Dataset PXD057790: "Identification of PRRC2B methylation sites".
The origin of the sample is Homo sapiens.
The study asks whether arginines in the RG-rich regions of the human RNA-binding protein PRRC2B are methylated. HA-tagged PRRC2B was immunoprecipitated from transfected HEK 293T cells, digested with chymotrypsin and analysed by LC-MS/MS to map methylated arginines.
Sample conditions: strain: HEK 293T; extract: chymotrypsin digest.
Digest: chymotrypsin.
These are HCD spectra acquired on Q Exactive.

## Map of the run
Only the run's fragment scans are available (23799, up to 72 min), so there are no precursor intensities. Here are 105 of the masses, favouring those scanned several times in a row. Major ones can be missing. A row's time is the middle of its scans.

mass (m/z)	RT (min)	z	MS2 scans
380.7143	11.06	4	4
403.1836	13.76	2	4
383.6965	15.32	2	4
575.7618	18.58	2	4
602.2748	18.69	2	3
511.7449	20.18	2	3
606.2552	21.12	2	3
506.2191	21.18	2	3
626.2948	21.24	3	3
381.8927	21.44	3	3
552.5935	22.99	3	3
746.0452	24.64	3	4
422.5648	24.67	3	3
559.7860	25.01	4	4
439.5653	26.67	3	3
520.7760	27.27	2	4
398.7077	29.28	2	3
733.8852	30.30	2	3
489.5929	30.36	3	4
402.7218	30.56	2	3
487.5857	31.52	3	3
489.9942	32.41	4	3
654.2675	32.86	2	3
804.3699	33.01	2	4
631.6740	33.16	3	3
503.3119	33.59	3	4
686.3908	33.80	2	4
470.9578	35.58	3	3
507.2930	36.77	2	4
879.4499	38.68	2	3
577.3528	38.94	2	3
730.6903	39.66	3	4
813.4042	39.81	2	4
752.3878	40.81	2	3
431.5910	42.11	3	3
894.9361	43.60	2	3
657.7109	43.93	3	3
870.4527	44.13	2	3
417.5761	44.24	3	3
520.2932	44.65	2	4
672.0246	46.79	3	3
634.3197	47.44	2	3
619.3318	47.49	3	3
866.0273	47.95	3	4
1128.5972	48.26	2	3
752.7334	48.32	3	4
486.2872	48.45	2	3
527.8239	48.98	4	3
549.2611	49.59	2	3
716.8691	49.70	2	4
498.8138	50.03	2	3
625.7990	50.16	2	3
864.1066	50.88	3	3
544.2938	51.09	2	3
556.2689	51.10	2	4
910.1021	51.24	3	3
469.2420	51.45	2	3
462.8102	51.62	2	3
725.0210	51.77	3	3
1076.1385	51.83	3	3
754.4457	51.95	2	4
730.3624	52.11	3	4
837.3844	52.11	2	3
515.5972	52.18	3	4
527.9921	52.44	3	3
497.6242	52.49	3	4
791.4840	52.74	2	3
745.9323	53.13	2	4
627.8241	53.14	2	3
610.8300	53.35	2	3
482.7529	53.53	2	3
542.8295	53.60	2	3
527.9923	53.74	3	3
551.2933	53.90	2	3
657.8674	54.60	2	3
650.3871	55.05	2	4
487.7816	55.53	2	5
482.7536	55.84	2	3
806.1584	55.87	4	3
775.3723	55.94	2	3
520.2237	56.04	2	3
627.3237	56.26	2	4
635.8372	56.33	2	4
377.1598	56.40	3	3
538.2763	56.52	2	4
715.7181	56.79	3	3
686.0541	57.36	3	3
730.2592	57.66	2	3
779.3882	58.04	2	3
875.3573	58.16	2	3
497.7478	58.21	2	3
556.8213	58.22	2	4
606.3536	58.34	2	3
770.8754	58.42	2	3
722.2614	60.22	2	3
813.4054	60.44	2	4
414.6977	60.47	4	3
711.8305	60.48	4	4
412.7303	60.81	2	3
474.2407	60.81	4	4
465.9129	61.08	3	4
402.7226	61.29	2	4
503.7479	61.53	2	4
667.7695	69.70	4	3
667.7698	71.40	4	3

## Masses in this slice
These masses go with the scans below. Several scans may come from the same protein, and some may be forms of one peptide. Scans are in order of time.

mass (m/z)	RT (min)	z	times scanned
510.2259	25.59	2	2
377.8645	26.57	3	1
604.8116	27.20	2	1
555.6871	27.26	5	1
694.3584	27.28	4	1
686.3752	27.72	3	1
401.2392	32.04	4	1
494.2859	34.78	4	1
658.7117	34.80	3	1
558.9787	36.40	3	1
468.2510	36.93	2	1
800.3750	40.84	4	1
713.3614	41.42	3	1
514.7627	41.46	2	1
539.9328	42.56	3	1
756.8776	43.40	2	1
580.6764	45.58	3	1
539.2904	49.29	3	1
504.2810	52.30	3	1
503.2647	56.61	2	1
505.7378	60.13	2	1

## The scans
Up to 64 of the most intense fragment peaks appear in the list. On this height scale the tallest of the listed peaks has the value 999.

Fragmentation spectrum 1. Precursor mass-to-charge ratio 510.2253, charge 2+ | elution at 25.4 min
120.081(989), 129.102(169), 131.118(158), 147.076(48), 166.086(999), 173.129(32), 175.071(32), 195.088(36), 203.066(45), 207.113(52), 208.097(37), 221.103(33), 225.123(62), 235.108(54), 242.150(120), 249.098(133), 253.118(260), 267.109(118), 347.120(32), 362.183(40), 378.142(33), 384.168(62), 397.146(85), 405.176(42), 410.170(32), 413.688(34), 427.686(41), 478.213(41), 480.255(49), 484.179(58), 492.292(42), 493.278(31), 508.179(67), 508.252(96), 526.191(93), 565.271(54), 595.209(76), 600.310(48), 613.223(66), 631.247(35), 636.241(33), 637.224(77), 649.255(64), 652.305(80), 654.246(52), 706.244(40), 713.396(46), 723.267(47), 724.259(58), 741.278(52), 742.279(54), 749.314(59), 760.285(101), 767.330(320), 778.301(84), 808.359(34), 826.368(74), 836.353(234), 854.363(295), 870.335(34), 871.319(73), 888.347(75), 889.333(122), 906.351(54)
Matched peaks: 120.081 [imm(F)], 166.086 [y1], 175.071 [internal SD-CO], 195.088 [internal HG], 203.066 [internal SD], 225.123 [b2-NH3], 235.108 [y2-H2O], 242.150 [b2], 249.098 [internal EH-H2O], 253.118 [y2], 267.109 [internal EH], 347.120 [internal GSDS], 384.168 [b7^2], 397.146 [internal HGSD], 427.686 [b8^2], 480.255 [a4], 508.252 [b4], 565.271 [b5], 631.247 [y6-H2O], 649.255 [y6], 652.305 [b6], 749.314 [b7-H2O], 760.285 [y7-H2O], 767.330 [b7], 778.301 [y7], 826.368 [a8], 836.353 [b8-H2O], 854.363 [b8], 888.347 [y8-H2O], 889.333 [y8-NH3], 906.351 [y8]
Leading candidate: LQEHGSDSF (near certain, 99%)

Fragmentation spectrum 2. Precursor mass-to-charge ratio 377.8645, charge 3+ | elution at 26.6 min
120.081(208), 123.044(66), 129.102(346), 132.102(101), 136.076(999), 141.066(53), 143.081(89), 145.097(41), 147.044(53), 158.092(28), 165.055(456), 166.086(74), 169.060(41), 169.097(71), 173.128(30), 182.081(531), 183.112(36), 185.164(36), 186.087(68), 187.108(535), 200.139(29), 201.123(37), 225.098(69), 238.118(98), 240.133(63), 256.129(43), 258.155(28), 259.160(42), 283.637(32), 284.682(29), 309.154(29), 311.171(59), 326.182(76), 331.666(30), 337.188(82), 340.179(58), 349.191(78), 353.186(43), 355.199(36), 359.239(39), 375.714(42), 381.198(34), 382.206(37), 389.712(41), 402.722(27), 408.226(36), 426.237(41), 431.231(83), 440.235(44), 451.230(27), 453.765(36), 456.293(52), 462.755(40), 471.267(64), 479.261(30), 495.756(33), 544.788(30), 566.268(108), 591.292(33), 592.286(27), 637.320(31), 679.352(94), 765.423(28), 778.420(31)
Matched peaks: 136.076 [imm(Y)], 158.092 [a2], 169.060 [b2-NH3], 182.081 [y1], 186.087 [b2], 283.637 [b5^2], 331.666 [b6-NH3^2], 340.179 [b6^2], 381.198 [b7-NH3^2], 389.712 [b7^2], 431.231 [b8-H2O^2], 440.235 [b8^2], 566.268 [b5], 679.352 [b6], 778.420 [b7]
Leading candidate: ANKDHLVTAY (near certain, 99%)

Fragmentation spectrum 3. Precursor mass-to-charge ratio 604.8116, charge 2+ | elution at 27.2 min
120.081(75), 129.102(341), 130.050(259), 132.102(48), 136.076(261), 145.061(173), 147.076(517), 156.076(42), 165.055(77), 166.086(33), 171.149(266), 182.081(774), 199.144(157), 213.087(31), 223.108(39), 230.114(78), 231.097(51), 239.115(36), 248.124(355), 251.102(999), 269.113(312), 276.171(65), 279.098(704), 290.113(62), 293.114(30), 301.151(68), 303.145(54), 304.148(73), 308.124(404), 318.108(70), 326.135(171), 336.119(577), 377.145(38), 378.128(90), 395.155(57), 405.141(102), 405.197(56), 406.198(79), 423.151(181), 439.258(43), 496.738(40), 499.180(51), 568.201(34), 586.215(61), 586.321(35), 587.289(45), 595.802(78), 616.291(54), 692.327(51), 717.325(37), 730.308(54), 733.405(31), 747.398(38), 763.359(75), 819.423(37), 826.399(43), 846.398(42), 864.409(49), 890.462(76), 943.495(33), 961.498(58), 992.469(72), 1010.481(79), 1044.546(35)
Matched peaks: 120.081 [imm(F)], 130.050 [y1-NH3], 147.076 [y1], 171.149 [a2], 199.144 [b2], 230.114 [y2-H2O], 231.097 [y2-NH3], 248.124 [y2], 301.151 [y3-H2O], 496.738 [y9-H2O^2], 586.321 [b5-NH3], 595.802 [parent-H2O^2], 819.423 [b7], 890.462 [b8], 943.495 [b9-H2O], 961.498 [b9], 992.469 [y9-H2O], 1010.481 [y9]
Leading candidate: VVFKEESAATQ (near certain, 99%)

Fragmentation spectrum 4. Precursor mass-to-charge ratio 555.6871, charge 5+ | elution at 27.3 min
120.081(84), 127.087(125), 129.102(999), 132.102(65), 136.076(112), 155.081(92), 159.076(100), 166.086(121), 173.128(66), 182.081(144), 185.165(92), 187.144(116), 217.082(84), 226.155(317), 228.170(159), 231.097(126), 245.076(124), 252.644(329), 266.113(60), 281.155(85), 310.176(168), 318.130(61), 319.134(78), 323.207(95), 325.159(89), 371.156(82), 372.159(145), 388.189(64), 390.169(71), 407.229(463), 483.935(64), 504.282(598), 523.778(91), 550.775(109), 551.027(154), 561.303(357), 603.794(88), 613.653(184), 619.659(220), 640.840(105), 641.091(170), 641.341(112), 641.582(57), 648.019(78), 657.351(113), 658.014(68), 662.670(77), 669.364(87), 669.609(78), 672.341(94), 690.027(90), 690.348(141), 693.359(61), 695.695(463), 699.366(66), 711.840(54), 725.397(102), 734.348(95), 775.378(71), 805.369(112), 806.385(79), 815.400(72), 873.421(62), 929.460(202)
Matched peaks: 136.076 [imm(Y)], 182.081 [y1], 228.170 [b2], 252.644 [y4^2], 281.155 [y5^2], 310.176 [y2], 323.207 [internal PPK], 407.229 [y3], 504.282 [y4], 561.303 [y5], 619.659 [b16^3], 657.351 [b17^3], 672.341 [y6-H2O], 690.348 [y6], 695.695 [b18^3], 699.366 [b6], 805.369 [y7]
Leading candidate: VKLNEDKPKETKSEETLDEGPPKY (very likely, 90%)

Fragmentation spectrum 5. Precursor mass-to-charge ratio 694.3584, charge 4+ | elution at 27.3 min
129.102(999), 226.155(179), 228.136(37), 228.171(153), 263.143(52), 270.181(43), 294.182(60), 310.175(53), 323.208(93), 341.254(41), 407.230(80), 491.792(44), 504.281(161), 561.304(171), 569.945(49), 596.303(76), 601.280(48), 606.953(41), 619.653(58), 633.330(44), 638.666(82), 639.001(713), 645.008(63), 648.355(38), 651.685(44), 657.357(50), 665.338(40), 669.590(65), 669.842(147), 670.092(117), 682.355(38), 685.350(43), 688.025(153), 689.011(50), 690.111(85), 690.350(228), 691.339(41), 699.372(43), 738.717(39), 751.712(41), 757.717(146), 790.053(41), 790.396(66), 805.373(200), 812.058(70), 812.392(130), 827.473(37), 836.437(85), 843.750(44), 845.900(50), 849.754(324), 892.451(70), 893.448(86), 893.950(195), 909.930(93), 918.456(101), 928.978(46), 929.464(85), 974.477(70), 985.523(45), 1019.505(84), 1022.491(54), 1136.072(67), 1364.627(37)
Same neutral mass as scan 4, in a different charge state and at about the same time. Shared peaks include that scan's b16^3, b17^3, y2, y3, y4, y5, y6 and y7.
Matched peaks: 228.171 [b2], 310.175 [y2], 323.208 [internal PPK], 341.254 [b3], 407.230 [y3], 504.281 [y4], 561.304 [y5], 619.653 [b16^3], 657.357 [b17^3], 669.590 [y23^4], 669.842 [y23^4 iso1], 670.092 [y23^4 iso2], 690.350 [y6], 699.372 [b6], 738.717 [b19^3], 757.717 [b20^3], 805.373 [y7], 812.058 [y21^3], 812.392 [y21^3 iso1], 849.754 [y22^3], 892.451 [y23^3], 918.456 [y8], 928.978 [b16^2], 974.477 [y17^2], 985.523 [b17^2], 1019.505 [y9], 1136.072 [b20^2], 1364.627 [y12]
Leading candidate: VKLNEDKPKETKSEETLDEGPPKY (near certain, 99%)

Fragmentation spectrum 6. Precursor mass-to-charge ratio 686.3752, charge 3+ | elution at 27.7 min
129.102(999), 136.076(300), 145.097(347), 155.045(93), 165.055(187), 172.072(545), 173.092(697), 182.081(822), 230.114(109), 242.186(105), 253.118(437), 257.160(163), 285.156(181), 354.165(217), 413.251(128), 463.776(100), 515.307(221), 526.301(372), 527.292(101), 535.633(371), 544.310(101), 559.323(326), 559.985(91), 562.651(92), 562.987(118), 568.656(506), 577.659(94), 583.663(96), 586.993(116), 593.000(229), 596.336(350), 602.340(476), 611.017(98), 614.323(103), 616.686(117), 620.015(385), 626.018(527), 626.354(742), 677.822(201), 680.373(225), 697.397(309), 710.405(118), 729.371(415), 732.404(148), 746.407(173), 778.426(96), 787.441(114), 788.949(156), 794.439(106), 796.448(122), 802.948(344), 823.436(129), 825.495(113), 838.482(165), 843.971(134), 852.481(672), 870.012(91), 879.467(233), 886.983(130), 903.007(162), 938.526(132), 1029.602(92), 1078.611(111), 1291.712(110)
Compared with scan 2, the neutral mass is about 925.53 Da heavier. The peaks in common include scan 2's y1. Shifted by that mass, divided by the ion's charge: that scan's b5^2 to 746.407 (b14^2 here), b6^2 to 802.948 (b15^2 here), b7^2 to 852.481 (b16^2 here), b8^2 to 903.007 (b17^2 here).
Matched peaks: 136.076 [imm(Y)], 155.045 [b2-NH3], 172.072 [b2], 182.081 [y1], 253.118 [y2], 257.160 [a3], 285.156 [b3], 354.165 [y3], 413.251 [b4], 463.776 [b9^2], 527.292 [b5], 626.354 [b6], 680.373 [parent-H2O^3], 697.397 [b7], 746.407 [b14^2], 794.439 [b15-NH3^2], 802.948 [b15^2], 825.495 [b8], 843.971 [b16-NH3^2], 852.481 [b16^2], 886.983 [y16^2], 903.007 [b17^2], 938.526 [b18^2]
Leading candidate: GNIKNVAKTANKDHLVTAY (near certain, 99%)

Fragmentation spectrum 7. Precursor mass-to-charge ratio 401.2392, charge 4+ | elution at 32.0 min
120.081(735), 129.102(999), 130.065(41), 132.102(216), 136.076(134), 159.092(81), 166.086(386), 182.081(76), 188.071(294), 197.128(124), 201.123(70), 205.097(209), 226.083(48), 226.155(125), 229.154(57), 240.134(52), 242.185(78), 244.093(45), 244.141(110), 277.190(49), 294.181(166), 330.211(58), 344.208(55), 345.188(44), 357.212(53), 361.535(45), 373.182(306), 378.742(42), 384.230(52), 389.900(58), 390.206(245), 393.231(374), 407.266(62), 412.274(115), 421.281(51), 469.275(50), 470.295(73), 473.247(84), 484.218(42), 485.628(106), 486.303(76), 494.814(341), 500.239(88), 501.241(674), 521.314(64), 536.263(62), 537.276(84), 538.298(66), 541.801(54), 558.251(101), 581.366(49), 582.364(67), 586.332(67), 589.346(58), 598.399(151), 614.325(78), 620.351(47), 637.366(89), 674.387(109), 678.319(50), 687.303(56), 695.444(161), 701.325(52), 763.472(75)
Matched peaks: 120.081 [imm(F)], 166.086 [y1], 244.141 [b2], 294.181 [y2], 330.211 [y8^3], 345.188 [a3], 357.212 [internal KDI], 361.535 [b9^3], 373.182 [b3], 407.266 [y3], 469.275 [internal PKKD], 470.295 [internal KDII], 473.247 [a4], 484.218 [b4-NH3], 486.303 [y8-NH3^2], 494.814 [y8^2], 501.241 [b4], 541.801 [b9^2], 582.364 [internal PKKDI], 586.332 [a5], 614.325 [b5], 695.444 [internal PKKDII], 763.472 [y6]
Leading candidate: RSEQLPKKDIIKF (near certain, 99%)

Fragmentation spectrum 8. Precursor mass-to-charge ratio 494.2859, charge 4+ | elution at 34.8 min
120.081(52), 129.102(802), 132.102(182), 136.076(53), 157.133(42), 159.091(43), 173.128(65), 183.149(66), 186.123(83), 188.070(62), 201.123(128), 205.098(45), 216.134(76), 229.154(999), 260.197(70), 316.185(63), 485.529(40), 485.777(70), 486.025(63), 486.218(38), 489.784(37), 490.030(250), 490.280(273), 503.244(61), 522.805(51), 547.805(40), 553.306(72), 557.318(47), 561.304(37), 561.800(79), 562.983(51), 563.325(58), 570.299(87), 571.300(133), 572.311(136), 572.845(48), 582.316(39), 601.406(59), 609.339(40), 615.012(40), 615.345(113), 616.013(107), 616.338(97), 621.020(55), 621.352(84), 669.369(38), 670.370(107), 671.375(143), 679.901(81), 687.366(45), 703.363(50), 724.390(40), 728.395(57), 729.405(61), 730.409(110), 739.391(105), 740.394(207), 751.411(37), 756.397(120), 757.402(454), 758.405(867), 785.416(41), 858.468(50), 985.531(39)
Matched peaks: 132.102 [y1], 186.123 [b2], 260.197 [y2], 486.218 [b5-NH3], 489.784 [parent-H2O^4], 490.030 [parent-NH3^4], 490.280 [parent-NH3^4 iso1], 503.244 [b5], 522.805 [y9^2], 563.325 [y15^3], 572.311 [b16^3], 601.406 [y5], 615.012 [b17^3], 616.013 [y17^3], 679.901 [y12^2], 687.366 [b13^2], 703.363 [b7], 751.411 [b14^2]
Leading candidate: KGTESISKVSEQVKNVKL (near certain, 99%)

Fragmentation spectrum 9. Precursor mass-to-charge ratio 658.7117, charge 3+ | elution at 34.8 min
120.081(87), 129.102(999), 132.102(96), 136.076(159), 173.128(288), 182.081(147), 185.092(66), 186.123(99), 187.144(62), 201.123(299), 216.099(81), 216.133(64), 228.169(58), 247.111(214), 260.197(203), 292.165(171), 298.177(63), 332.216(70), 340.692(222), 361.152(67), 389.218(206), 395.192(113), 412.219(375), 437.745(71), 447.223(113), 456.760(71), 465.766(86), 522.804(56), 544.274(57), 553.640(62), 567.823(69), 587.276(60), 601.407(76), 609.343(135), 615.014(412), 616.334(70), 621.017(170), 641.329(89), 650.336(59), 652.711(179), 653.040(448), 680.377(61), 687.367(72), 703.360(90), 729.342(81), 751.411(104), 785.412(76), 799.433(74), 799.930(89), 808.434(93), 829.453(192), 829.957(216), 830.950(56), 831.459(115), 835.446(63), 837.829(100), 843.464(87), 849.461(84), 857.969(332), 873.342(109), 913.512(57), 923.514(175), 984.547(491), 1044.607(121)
Same neutral mass as scan 8, in a different charge state and at about the same time. Shared peaks include scan 8's b2, b7, b13^2, b14^2, y1, y2, y5 and y9^2.
Matched peaks: 132.102 [y1], 186.123 [b2], 260.197 [y2], 456.760 [b9-H2O^2], 465.766 [b9^2], 522.804 [y9^2], 601.407 [y5], 616.334 [b6], 652.711 [parent-H2O^3], 653.040 [parent-NH3^3], 687.367 [b13^2], 703.360 [b7], 751.411 [b14^2], 799.433 [b15-H2O^2], 799.930 [b15-NH3^2], 808.434 [b15^2], 831.459 [b8], 849.461 [b16-NH3^2], 857.969 [b16^2], 923.514 [y17^2], 1044.607 [y9]
Leading candidate: KGTESISKVSEQVKNVKL (near certain, 99%)

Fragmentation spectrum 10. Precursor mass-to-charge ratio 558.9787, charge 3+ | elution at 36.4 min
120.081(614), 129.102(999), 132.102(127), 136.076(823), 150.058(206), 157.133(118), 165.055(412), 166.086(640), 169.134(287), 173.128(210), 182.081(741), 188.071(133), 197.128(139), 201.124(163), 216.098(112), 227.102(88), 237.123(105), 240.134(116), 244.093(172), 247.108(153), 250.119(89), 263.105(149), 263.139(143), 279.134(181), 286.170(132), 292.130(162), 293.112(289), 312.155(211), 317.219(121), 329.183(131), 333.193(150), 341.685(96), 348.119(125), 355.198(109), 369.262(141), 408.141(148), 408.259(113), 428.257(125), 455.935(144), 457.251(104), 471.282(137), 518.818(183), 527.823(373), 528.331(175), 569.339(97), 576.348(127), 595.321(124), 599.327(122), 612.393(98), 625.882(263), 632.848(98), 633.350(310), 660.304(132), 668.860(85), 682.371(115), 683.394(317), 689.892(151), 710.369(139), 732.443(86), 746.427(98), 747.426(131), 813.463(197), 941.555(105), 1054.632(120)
Matched peaks: 136.076 [imm(Y)], 182.081 [y1], 292.130 [y2-H2O], 293.112 [y2-NH3], 312.155 [internal PVD], 341.685 [b7-H2O^2], 408.141 [y3-NH3], 457.251 [b4], 471.282 [b9^2], 518.818 [b10-H2O^2], 527.823 [b10^2], 576.348 [b11^2], 599.327 [b6], 625.882 [b12^2], 682.371 [b7-H2O], 683.394 [b13^2], 747.426 [b14^2], 813.463 [b8], 941.555 [b9], 1054.632 [b10]
Leading candidate: GRKDAATIKLPVDQY (near certain, 99%)

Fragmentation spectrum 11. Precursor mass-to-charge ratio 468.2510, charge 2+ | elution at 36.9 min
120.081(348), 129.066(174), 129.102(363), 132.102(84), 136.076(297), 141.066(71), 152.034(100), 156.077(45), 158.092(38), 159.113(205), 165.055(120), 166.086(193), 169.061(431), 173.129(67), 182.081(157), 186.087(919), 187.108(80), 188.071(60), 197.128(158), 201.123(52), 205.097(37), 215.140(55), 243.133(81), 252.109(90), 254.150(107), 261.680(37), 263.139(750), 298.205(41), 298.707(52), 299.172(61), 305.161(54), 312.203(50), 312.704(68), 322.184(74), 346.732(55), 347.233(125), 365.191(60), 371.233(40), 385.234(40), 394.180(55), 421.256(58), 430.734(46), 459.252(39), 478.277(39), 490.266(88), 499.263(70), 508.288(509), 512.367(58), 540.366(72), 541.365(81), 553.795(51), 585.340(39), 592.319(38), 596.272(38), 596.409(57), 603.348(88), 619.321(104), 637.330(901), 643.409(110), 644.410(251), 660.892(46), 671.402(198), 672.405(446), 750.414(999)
Matched peaks: 120.081 [imm(F)], 158.092 [a2], 159.113 [internal SV-CO], 166.086 [y1], 169.061 [b2-NH3], 186.087 [b2], 187.108 [internal SV], 215.140 [internal IE-CO], 243.133 [internal IE], 299.172 [b3], 305.161 [y2-NH3], 322.184 [y2], 421.256 [y3], 430.734 [y7-H2O^2], 508.288 [y4], 619.321 [y5-H2O], 637.330 [y5], 750.414 [y6]
Leading candidate: GQIESVRF (near certain, 98%)

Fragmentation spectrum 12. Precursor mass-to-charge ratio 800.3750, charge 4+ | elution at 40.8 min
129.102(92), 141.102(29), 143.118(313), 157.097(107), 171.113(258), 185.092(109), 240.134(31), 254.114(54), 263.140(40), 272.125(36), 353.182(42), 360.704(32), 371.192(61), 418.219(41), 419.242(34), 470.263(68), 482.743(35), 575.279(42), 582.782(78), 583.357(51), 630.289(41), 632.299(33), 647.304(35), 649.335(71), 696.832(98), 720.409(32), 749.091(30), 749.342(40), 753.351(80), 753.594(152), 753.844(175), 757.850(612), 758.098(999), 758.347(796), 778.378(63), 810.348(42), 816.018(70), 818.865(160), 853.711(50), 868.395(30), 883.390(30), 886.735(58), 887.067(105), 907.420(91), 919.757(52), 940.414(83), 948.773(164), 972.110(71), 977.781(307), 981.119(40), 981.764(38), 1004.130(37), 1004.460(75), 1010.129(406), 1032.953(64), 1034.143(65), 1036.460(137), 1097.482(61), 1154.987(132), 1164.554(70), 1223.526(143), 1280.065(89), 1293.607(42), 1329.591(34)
Matched peaks: 143.118 [a2], 157.097 [internal PS-CO], 171.113 [b2], 185.092 [internal PS], 254.114 [internal PSS-H2O], 263.140 [y2], 272.125 [internal PSS], 371.192 [internal PSSV], 419.242 [y3], 470.263 [internal PSSVV], 582.782 [y9^2], 632.299 [y5-NH3], 647.304 [y10^2], 649.335 [y5], 696.832 [y11^2], 757.850 [y26^4], 758.098 [y26^4 iso1], 758.347 [y26^4 iso2], 778.378 [y6], 810.348 [y13-NH3^2], 816.018 [y20^3], 818.865 [y13^2], 853.711 [y21^3], 883.390 [y14^2], 886.735 [y22^3], 887.067 [y22^3 iso1], 907.420 [y7], 919.757 [y23^3], 940.414 [y15^2], 948.773 [y24^3], 977.781 [y25^3], 1004.460 [y16^2], 1010.129 [y26^3], 1032.953 [y17^2], 1036.460 [y8], 1097.482 [y18^2], 1154.987 [y19^2], 1164.554 [y9], 1223.526 [y20^2], 1280.065 [y21^2], 1293.607 [y10], 1329.591 [y22^2]
Leading candidate: VAPSSVVLHDEGQNEEDVEKEEETERML (near certain, 99%)

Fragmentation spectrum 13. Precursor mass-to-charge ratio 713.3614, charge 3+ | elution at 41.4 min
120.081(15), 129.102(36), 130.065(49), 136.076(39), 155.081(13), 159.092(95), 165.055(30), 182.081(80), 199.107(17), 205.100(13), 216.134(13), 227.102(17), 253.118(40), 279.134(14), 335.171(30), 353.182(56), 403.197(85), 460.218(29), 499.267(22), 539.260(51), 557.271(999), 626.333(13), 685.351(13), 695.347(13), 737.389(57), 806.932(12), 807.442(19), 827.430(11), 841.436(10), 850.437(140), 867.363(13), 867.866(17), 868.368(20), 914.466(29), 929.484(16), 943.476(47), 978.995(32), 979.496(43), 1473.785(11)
Matched peaks: 136.076 [imm(Y)], 159.092 [imm(W)], 182.081 [y1], 205.100 [a2], 253.118 [y2], 737.389 [b13^2], 841.436 [b15-H2O^2], 850.437 [b15^2], 943.476 [b16^2], 978.995 [b17^2], 979.496 [b17^2 iso1]
Leading candidate: TMSKGEKARLEIEPEWAY (toss-up, 60%)

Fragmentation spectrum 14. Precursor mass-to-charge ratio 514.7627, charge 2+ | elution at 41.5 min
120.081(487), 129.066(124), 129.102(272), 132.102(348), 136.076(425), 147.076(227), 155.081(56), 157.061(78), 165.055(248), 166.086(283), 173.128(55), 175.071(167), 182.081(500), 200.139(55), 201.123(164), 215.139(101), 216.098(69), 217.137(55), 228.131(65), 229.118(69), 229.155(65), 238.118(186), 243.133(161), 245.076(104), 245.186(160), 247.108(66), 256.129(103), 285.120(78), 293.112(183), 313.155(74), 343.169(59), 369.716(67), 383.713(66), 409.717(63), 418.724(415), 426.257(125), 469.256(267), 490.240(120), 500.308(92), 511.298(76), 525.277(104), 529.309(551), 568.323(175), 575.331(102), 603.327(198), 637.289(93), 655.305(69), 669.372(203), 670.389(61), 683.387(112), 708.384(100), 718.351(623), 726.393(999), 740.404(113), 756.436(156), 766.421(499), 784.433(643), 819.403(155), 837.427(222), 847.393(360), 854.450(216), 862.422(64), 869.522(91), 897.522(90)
Matched peaks: 120.081 [imm(F)], 147.076 [a2], 157.061 [b2-H2O], 166.086 [y1], 175.071 [b2], 285.120 [b3-H2O], 313.155 [y2], 418.724 [y7-H2O^2], 469.256 [y3], 568.323 [y4], 669.372 [y5], 708.384 [y6-H2O], 726.393 [y6], 837.427 [y7-NH3], 854.450 [y7]
Leading candidate: SSQGTVRFF (near certain, 99%)

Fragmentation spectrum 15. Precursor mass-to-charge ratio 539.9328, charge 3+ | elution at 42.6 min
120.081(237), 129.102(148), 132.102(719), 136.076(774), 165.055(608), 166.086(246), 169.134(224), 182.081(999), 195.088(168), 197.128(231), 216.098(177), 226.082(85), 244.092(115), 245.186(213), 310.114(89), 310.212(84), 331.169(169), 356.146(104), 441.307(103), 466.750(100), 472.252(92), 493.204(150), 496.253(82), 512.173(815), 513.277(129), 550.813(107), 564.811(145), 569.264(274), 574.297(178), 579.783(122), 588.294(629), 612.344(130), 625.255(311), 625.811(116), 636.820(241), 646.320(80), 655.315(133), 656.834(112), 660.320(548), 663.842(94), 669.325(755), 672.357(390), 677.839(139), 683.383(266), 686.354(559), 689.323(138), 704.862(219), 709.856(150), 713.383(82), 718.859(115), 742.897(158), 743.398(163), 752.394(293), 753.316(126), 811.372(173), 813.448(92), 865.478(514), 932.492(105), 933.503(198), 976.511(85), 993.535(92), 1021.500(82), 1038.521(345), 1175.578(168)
Matched peaks: 136.076 [imm(Y)], 182.081 [y1], 195.088 [b2], 310.114 [b3], 472.252 [internal DRIS], 512.173 [b5], 569.264 [b10^2], 625.255 [b6], 625.811 [b11^2], 660.320 [b12-H2O^2], 669.325 [b12^2], 709.856 [b13-H2O^2], 718.859 [b13^2], 752.394 [y6], 753.316 [b7], 865.478 [y7], 976.511 [y8-NH3], 993.535 [y8]
Leading candidate: HGDSDLQLDRISVY (near certain, 99%)
Probably co-isolated: NELRVAPEEHPVLL (3+, m/z 539.30): 132.102 [y1], 244.092 [b2], 245.186 [y2], 441.307 [y4], 513.277 [b4], 612.344 [b5], 683.383 [b6], 933.503 [y8], 1038.521 [b9], 1175.578 [b10]

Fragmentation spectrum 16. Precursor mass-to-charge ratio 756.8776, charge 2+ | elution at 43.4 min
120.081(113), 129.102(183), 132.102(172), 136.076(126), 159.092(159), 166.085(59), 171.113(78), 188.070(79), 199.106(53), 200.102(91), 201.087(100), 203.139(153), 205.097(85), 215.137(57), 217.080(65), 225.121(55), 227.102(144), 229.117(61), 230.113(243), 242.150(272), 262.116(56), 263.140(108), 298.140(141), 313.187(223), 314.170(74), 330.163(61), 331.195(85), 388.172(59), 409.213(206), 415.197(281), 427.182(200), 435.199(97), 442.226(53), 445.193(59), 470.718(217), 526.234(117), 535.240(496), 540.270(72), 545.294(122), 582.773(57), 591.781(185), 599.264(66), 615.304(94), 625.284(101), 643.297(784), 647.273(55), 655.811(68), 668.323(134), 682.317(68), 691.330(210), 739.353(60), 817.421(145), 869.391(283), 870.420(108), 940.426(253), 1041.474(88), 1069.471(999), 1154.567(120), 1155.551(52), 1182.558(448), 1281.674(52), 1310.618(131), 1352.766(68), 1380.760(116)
Matched peaks: 132.102 [y1], 171.113 [internal PT-CO], 199.106 [internal PT], 200.102 [internal QA], 201.087 [internal EA], 203.139 [y2], 227.102 [internal PE], 242.150 [internal LQ], 298.140 [internal PEA], 313.187 [y3-H2O], 314.170 [y3-NH3], 331.195 [y3], 388.172 [b3], 427.182 [b4-H2O], 435.199 [b8^2], 442.226 [internal AELQ], 445.193 [b4], 470.718 [b9^2], 526.234 [b10-H2O^2], 535.240 [b10^2], 582.773 [b11-H2O^2], 591.781 [b11^2], 615.304 [a6], 625.284 [b6-H2O], 643.297 [b6], 655.811 [b12^2], 668.323 [internal PEAELQ], 691.330 [b13^2], 869.391 [b8], 940.426 [b9], 1041.474 [a10], 1069.471 [b10], 1154.567 [a11], 1182.558 [b11], 1310.618 [b12]
Leading candidate: RC(cam)AGPTPEAELQAL (near certain, 99%)

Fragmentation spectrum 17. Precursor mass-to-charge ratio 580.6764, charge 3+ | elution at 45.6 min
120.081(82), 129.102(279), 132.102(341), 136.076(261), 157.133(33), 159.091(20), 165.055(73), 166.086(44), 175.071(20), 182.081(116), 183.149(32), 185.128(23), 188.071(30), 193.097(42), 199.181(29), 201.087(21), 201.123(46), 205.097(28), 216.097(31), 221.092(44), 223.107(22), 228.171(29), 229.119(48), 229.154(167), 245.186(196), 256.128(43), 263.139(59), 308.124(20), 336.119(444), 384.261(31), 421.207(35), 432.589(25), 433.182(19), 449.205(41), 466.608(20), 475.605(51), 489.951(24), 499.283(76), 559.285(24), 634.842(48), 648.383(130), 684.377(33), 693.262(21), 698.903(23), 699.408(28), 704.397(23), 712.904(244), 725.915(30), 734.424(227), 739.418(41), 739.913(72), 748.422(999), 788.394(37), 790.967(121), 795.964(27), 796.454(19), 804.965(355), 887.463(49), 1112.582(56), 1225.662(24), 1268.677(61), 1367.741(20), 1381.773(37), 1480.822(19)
Matched peaks: 132.102 [y1], 157.133 [internal AL-CO], 159.091 [imm(W)], 185.128 [internal AL], 201.087 [internal EA], 228.171 [b2], 245.186 [y2], 384.261 [b4], 648.383 [b12^2], 704.397 [b13-NH3^2], 712.904 [b13^2], 739.418 [b14-H2O^2], 739.913 [b14-NH3^2], 748.422 [b14^2], 795.964 [b15-H2O^2], 796.454 [b15-NH3^2], 804.965 [b15^2]
Leading candidate: KVGVGKVIRGWDEALL (very likely, 90%)

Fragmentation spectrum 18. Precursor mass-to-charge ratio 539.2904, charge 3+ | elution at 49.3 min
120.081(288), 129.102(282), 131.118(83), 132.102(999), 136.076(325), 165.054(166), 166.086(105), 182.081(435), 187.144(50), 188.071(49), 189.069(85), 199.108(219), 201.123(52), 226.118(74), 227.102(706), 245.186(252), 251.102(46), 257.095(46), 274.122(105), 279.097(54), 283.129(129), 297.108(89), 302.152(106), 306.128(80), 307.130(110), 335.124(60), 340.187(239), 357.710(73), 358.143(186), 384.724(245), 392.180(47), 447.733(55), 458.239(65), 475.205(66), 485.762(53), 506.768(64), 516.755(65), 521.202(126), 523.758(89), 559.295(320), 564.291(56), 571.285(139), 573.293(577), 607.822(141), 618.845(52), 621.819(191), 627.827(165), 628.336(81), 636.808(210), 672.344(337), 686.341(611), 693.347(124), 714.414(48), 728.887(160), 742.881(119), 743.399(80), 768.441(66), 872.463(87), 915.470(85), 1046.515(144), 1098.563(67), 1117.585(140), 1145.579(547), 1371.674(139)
Matched peaks: 132.102 [y1], 245.186 [y2], 274.122 [b2], 340.187 [internal PEL], 458.239 [b7^2], 523.758 [b8^2], 564.291 [b9-H2O^2], 573.293 [b9^2], 621.819 [b10^2], 686.341 [b11^2], 742.881 [b12^2], 915.470 [b7], 1046.515 [b8], 1117.585 [a9], 1145.579 [b9], 1371.674 [b11]
Leading candidate: LC(cam)EKRIDMVPELL (near certain, 99%)

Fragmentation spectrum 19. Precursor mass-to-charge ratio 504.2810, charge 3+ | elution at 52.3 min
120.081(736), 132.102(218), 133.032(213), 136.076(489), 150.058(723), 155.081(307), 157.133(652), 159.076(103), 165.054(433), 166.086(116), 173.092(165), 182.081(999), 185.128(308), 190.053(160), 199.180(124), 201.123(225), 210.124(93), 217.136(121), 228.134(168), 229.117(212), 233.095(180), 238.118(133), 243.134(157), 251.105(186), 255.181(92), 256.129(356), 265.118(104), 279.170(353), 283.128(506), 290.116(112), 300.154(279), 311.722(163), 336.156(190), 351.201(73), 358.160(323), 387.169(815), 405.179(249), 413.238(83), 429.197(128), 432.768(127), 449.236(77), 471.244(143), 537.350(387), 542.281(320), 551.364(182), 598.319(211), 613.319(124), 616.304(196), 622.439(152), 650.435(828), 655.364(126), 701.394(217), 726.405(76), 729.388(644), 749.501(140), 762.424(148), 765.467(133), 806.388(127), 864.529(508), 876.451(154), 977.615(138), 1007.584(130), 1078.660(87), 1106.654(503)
Matched peaks: 150.058 [y1], 233.095 [y2-H2O], 238.118 [internal PGT-H2O], 251.105 [y2], 256.129 [internal PGT], 290.116 [y3-H2O], 358.160 [internal DLE], 387.169 [y4-H2O], 405.179 [y4], 432.768 [b8^2], 537.350 [b5], 551.364 [internal PRAIL], 622.439 [a6], 650.435 [b6], 749.501 [b7], 864.529 [b8], 977.615 [b9], 1078.660 [a10], 1106.654 [b10]
Leading candidate: VPRAILVDLEPGTM (near certain, 99%)

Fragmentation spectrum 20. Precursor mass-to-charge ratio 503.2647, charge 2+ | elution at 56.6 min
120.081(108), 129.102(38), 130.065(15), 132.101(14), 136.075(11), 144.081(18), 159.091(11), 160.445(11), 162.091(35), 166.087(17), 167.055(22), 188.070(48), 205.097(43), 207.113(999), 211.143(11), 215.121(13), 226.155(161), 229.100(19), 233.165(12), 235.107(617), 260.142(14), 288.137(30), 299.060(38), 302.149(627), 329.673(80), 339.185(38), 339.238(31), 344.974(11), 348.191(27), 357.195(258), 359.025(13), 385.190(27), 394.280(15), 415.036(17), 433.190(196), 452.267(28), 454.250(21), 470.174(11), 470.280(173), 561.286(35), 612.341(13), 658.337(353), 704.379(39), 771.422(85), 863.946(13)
Matched peaks: 120.081 [imm(F)], 159.091 [imm(W)], 205.097 [y1], 207.113 [a2], 211.143 [internal LP], 226.155 [internal PK], 229.100 [internal MP], 235.107 [b2], 260.142 [internal KM], 302.149 [y2], 329.673 [y5^2], 339.238 [internal LPK], 348.191 [b3], 357.195 [internal PKM], 433.190 [y3], 454.250 [internal PKMP], 470.280 [internal LPKM], 561.286 [y4], 658.337 [y5], 704.379 [b6], 771.422 [y6]
Leading candidate: SFLPKMPW (near certain, 99%)

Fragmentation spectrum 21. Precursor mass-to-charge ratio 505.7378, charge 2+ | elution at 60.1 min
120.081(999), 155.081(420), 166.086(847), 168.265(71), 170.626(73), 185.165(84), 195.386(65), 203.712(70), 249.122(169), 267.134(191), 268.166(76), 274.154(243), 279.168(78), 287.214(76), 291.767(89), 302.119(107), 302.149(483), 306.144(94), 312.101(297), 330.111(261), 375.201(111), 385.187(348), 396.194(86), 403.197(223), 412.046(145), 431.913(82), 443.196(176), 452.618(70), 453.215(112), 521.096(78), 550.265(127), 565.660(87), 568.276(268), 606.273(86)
Matched peaks: none
Leading candidate: no peptide assigned

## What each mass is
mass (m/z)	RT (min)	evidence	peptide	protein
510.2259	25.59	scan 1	LQEHGSDSF	FKBP3
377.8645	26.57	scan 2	ANKDHLVTAY	FKBP3
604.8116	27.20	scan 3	VVFKEESAATQ	RBM34
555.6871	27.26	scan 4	VKLNEDKPKETKSEETLDEGPPKY	FKBP3
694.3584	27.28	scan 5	VKLNEDKPKETKSEETLDEGPPKY	FKBP3
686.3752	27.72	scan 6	GNIKNVAKTANKDHLVTAY	FKBP3
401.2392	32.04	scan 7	RSEQLPKKDIIKF	FKBP3
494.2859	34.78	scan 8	KGTESISKVSEQVKNVKL	FKBP3
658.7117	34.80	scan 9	KGTESISKVSEQVKNVKL	FKBP3
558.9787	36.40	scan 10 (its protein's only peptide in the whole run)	GRKDAATIKLPVDQY	TRIQK (rests on one peptide)
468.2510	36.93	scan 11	GQIESVRF	RBM34
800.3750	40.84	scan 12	VAPSSVVLHDEGQNEEDVEKEEETERML	DIS3
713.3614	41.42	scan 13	TMSKGEKARLEIEPEWAY (uncertain)	FKBP3, if the peptide is right
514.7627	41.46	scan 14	SSQGTVRFF	MKRN2
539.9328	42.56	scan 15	HGDSDLQLDRISVY	TUBB
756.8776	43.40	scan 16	RC(cam)AGPTPEAELQAL	RRS1
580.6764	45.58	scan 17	KVGVGKVIRGWDEALL	FKBP3
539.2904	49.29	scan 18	LC(cam)EKRIDMVPELL	DIS3
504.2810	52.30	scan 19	VPRAILVDLEPGTM	TUBB (or a close relative)
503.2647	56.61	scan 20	SFLPKMPW	DIS3
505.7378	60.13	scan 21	unknown	-

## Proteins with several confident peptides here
- Scans 1, 2, 4, 5, 6, 7, 8, 9 and 17: 7 peptides of Peptidyl-prolyl cis-trans isomerase FKBP3 (FKBP3, Q00688). These scans cover residues 16-37, 45-63, 73-111 and 165-180 of its 224 residues. Scan 13 may belong here too.
- Scans 3 and 11: 2 peptides of RNA-binding protein 34 (RBM34, P42696). These scans cover residues 209-216 and 248-258 of its 430 residues.
- Scans 12, 18 and 20: 3 peptides of Exosome complex exonuclease RRP44 (DIS3, Q9Y2L1). These scans cover residues 303-330, 450-457 and 532-544 of its 958 residues.
- Scans 15 and 19: 2 peptides of Tubulin beta chain (TUBB, P07437). These scans cover residues 37-50 and 60-73 of its 444 residues. 1 of the peptides could also come from a close relative.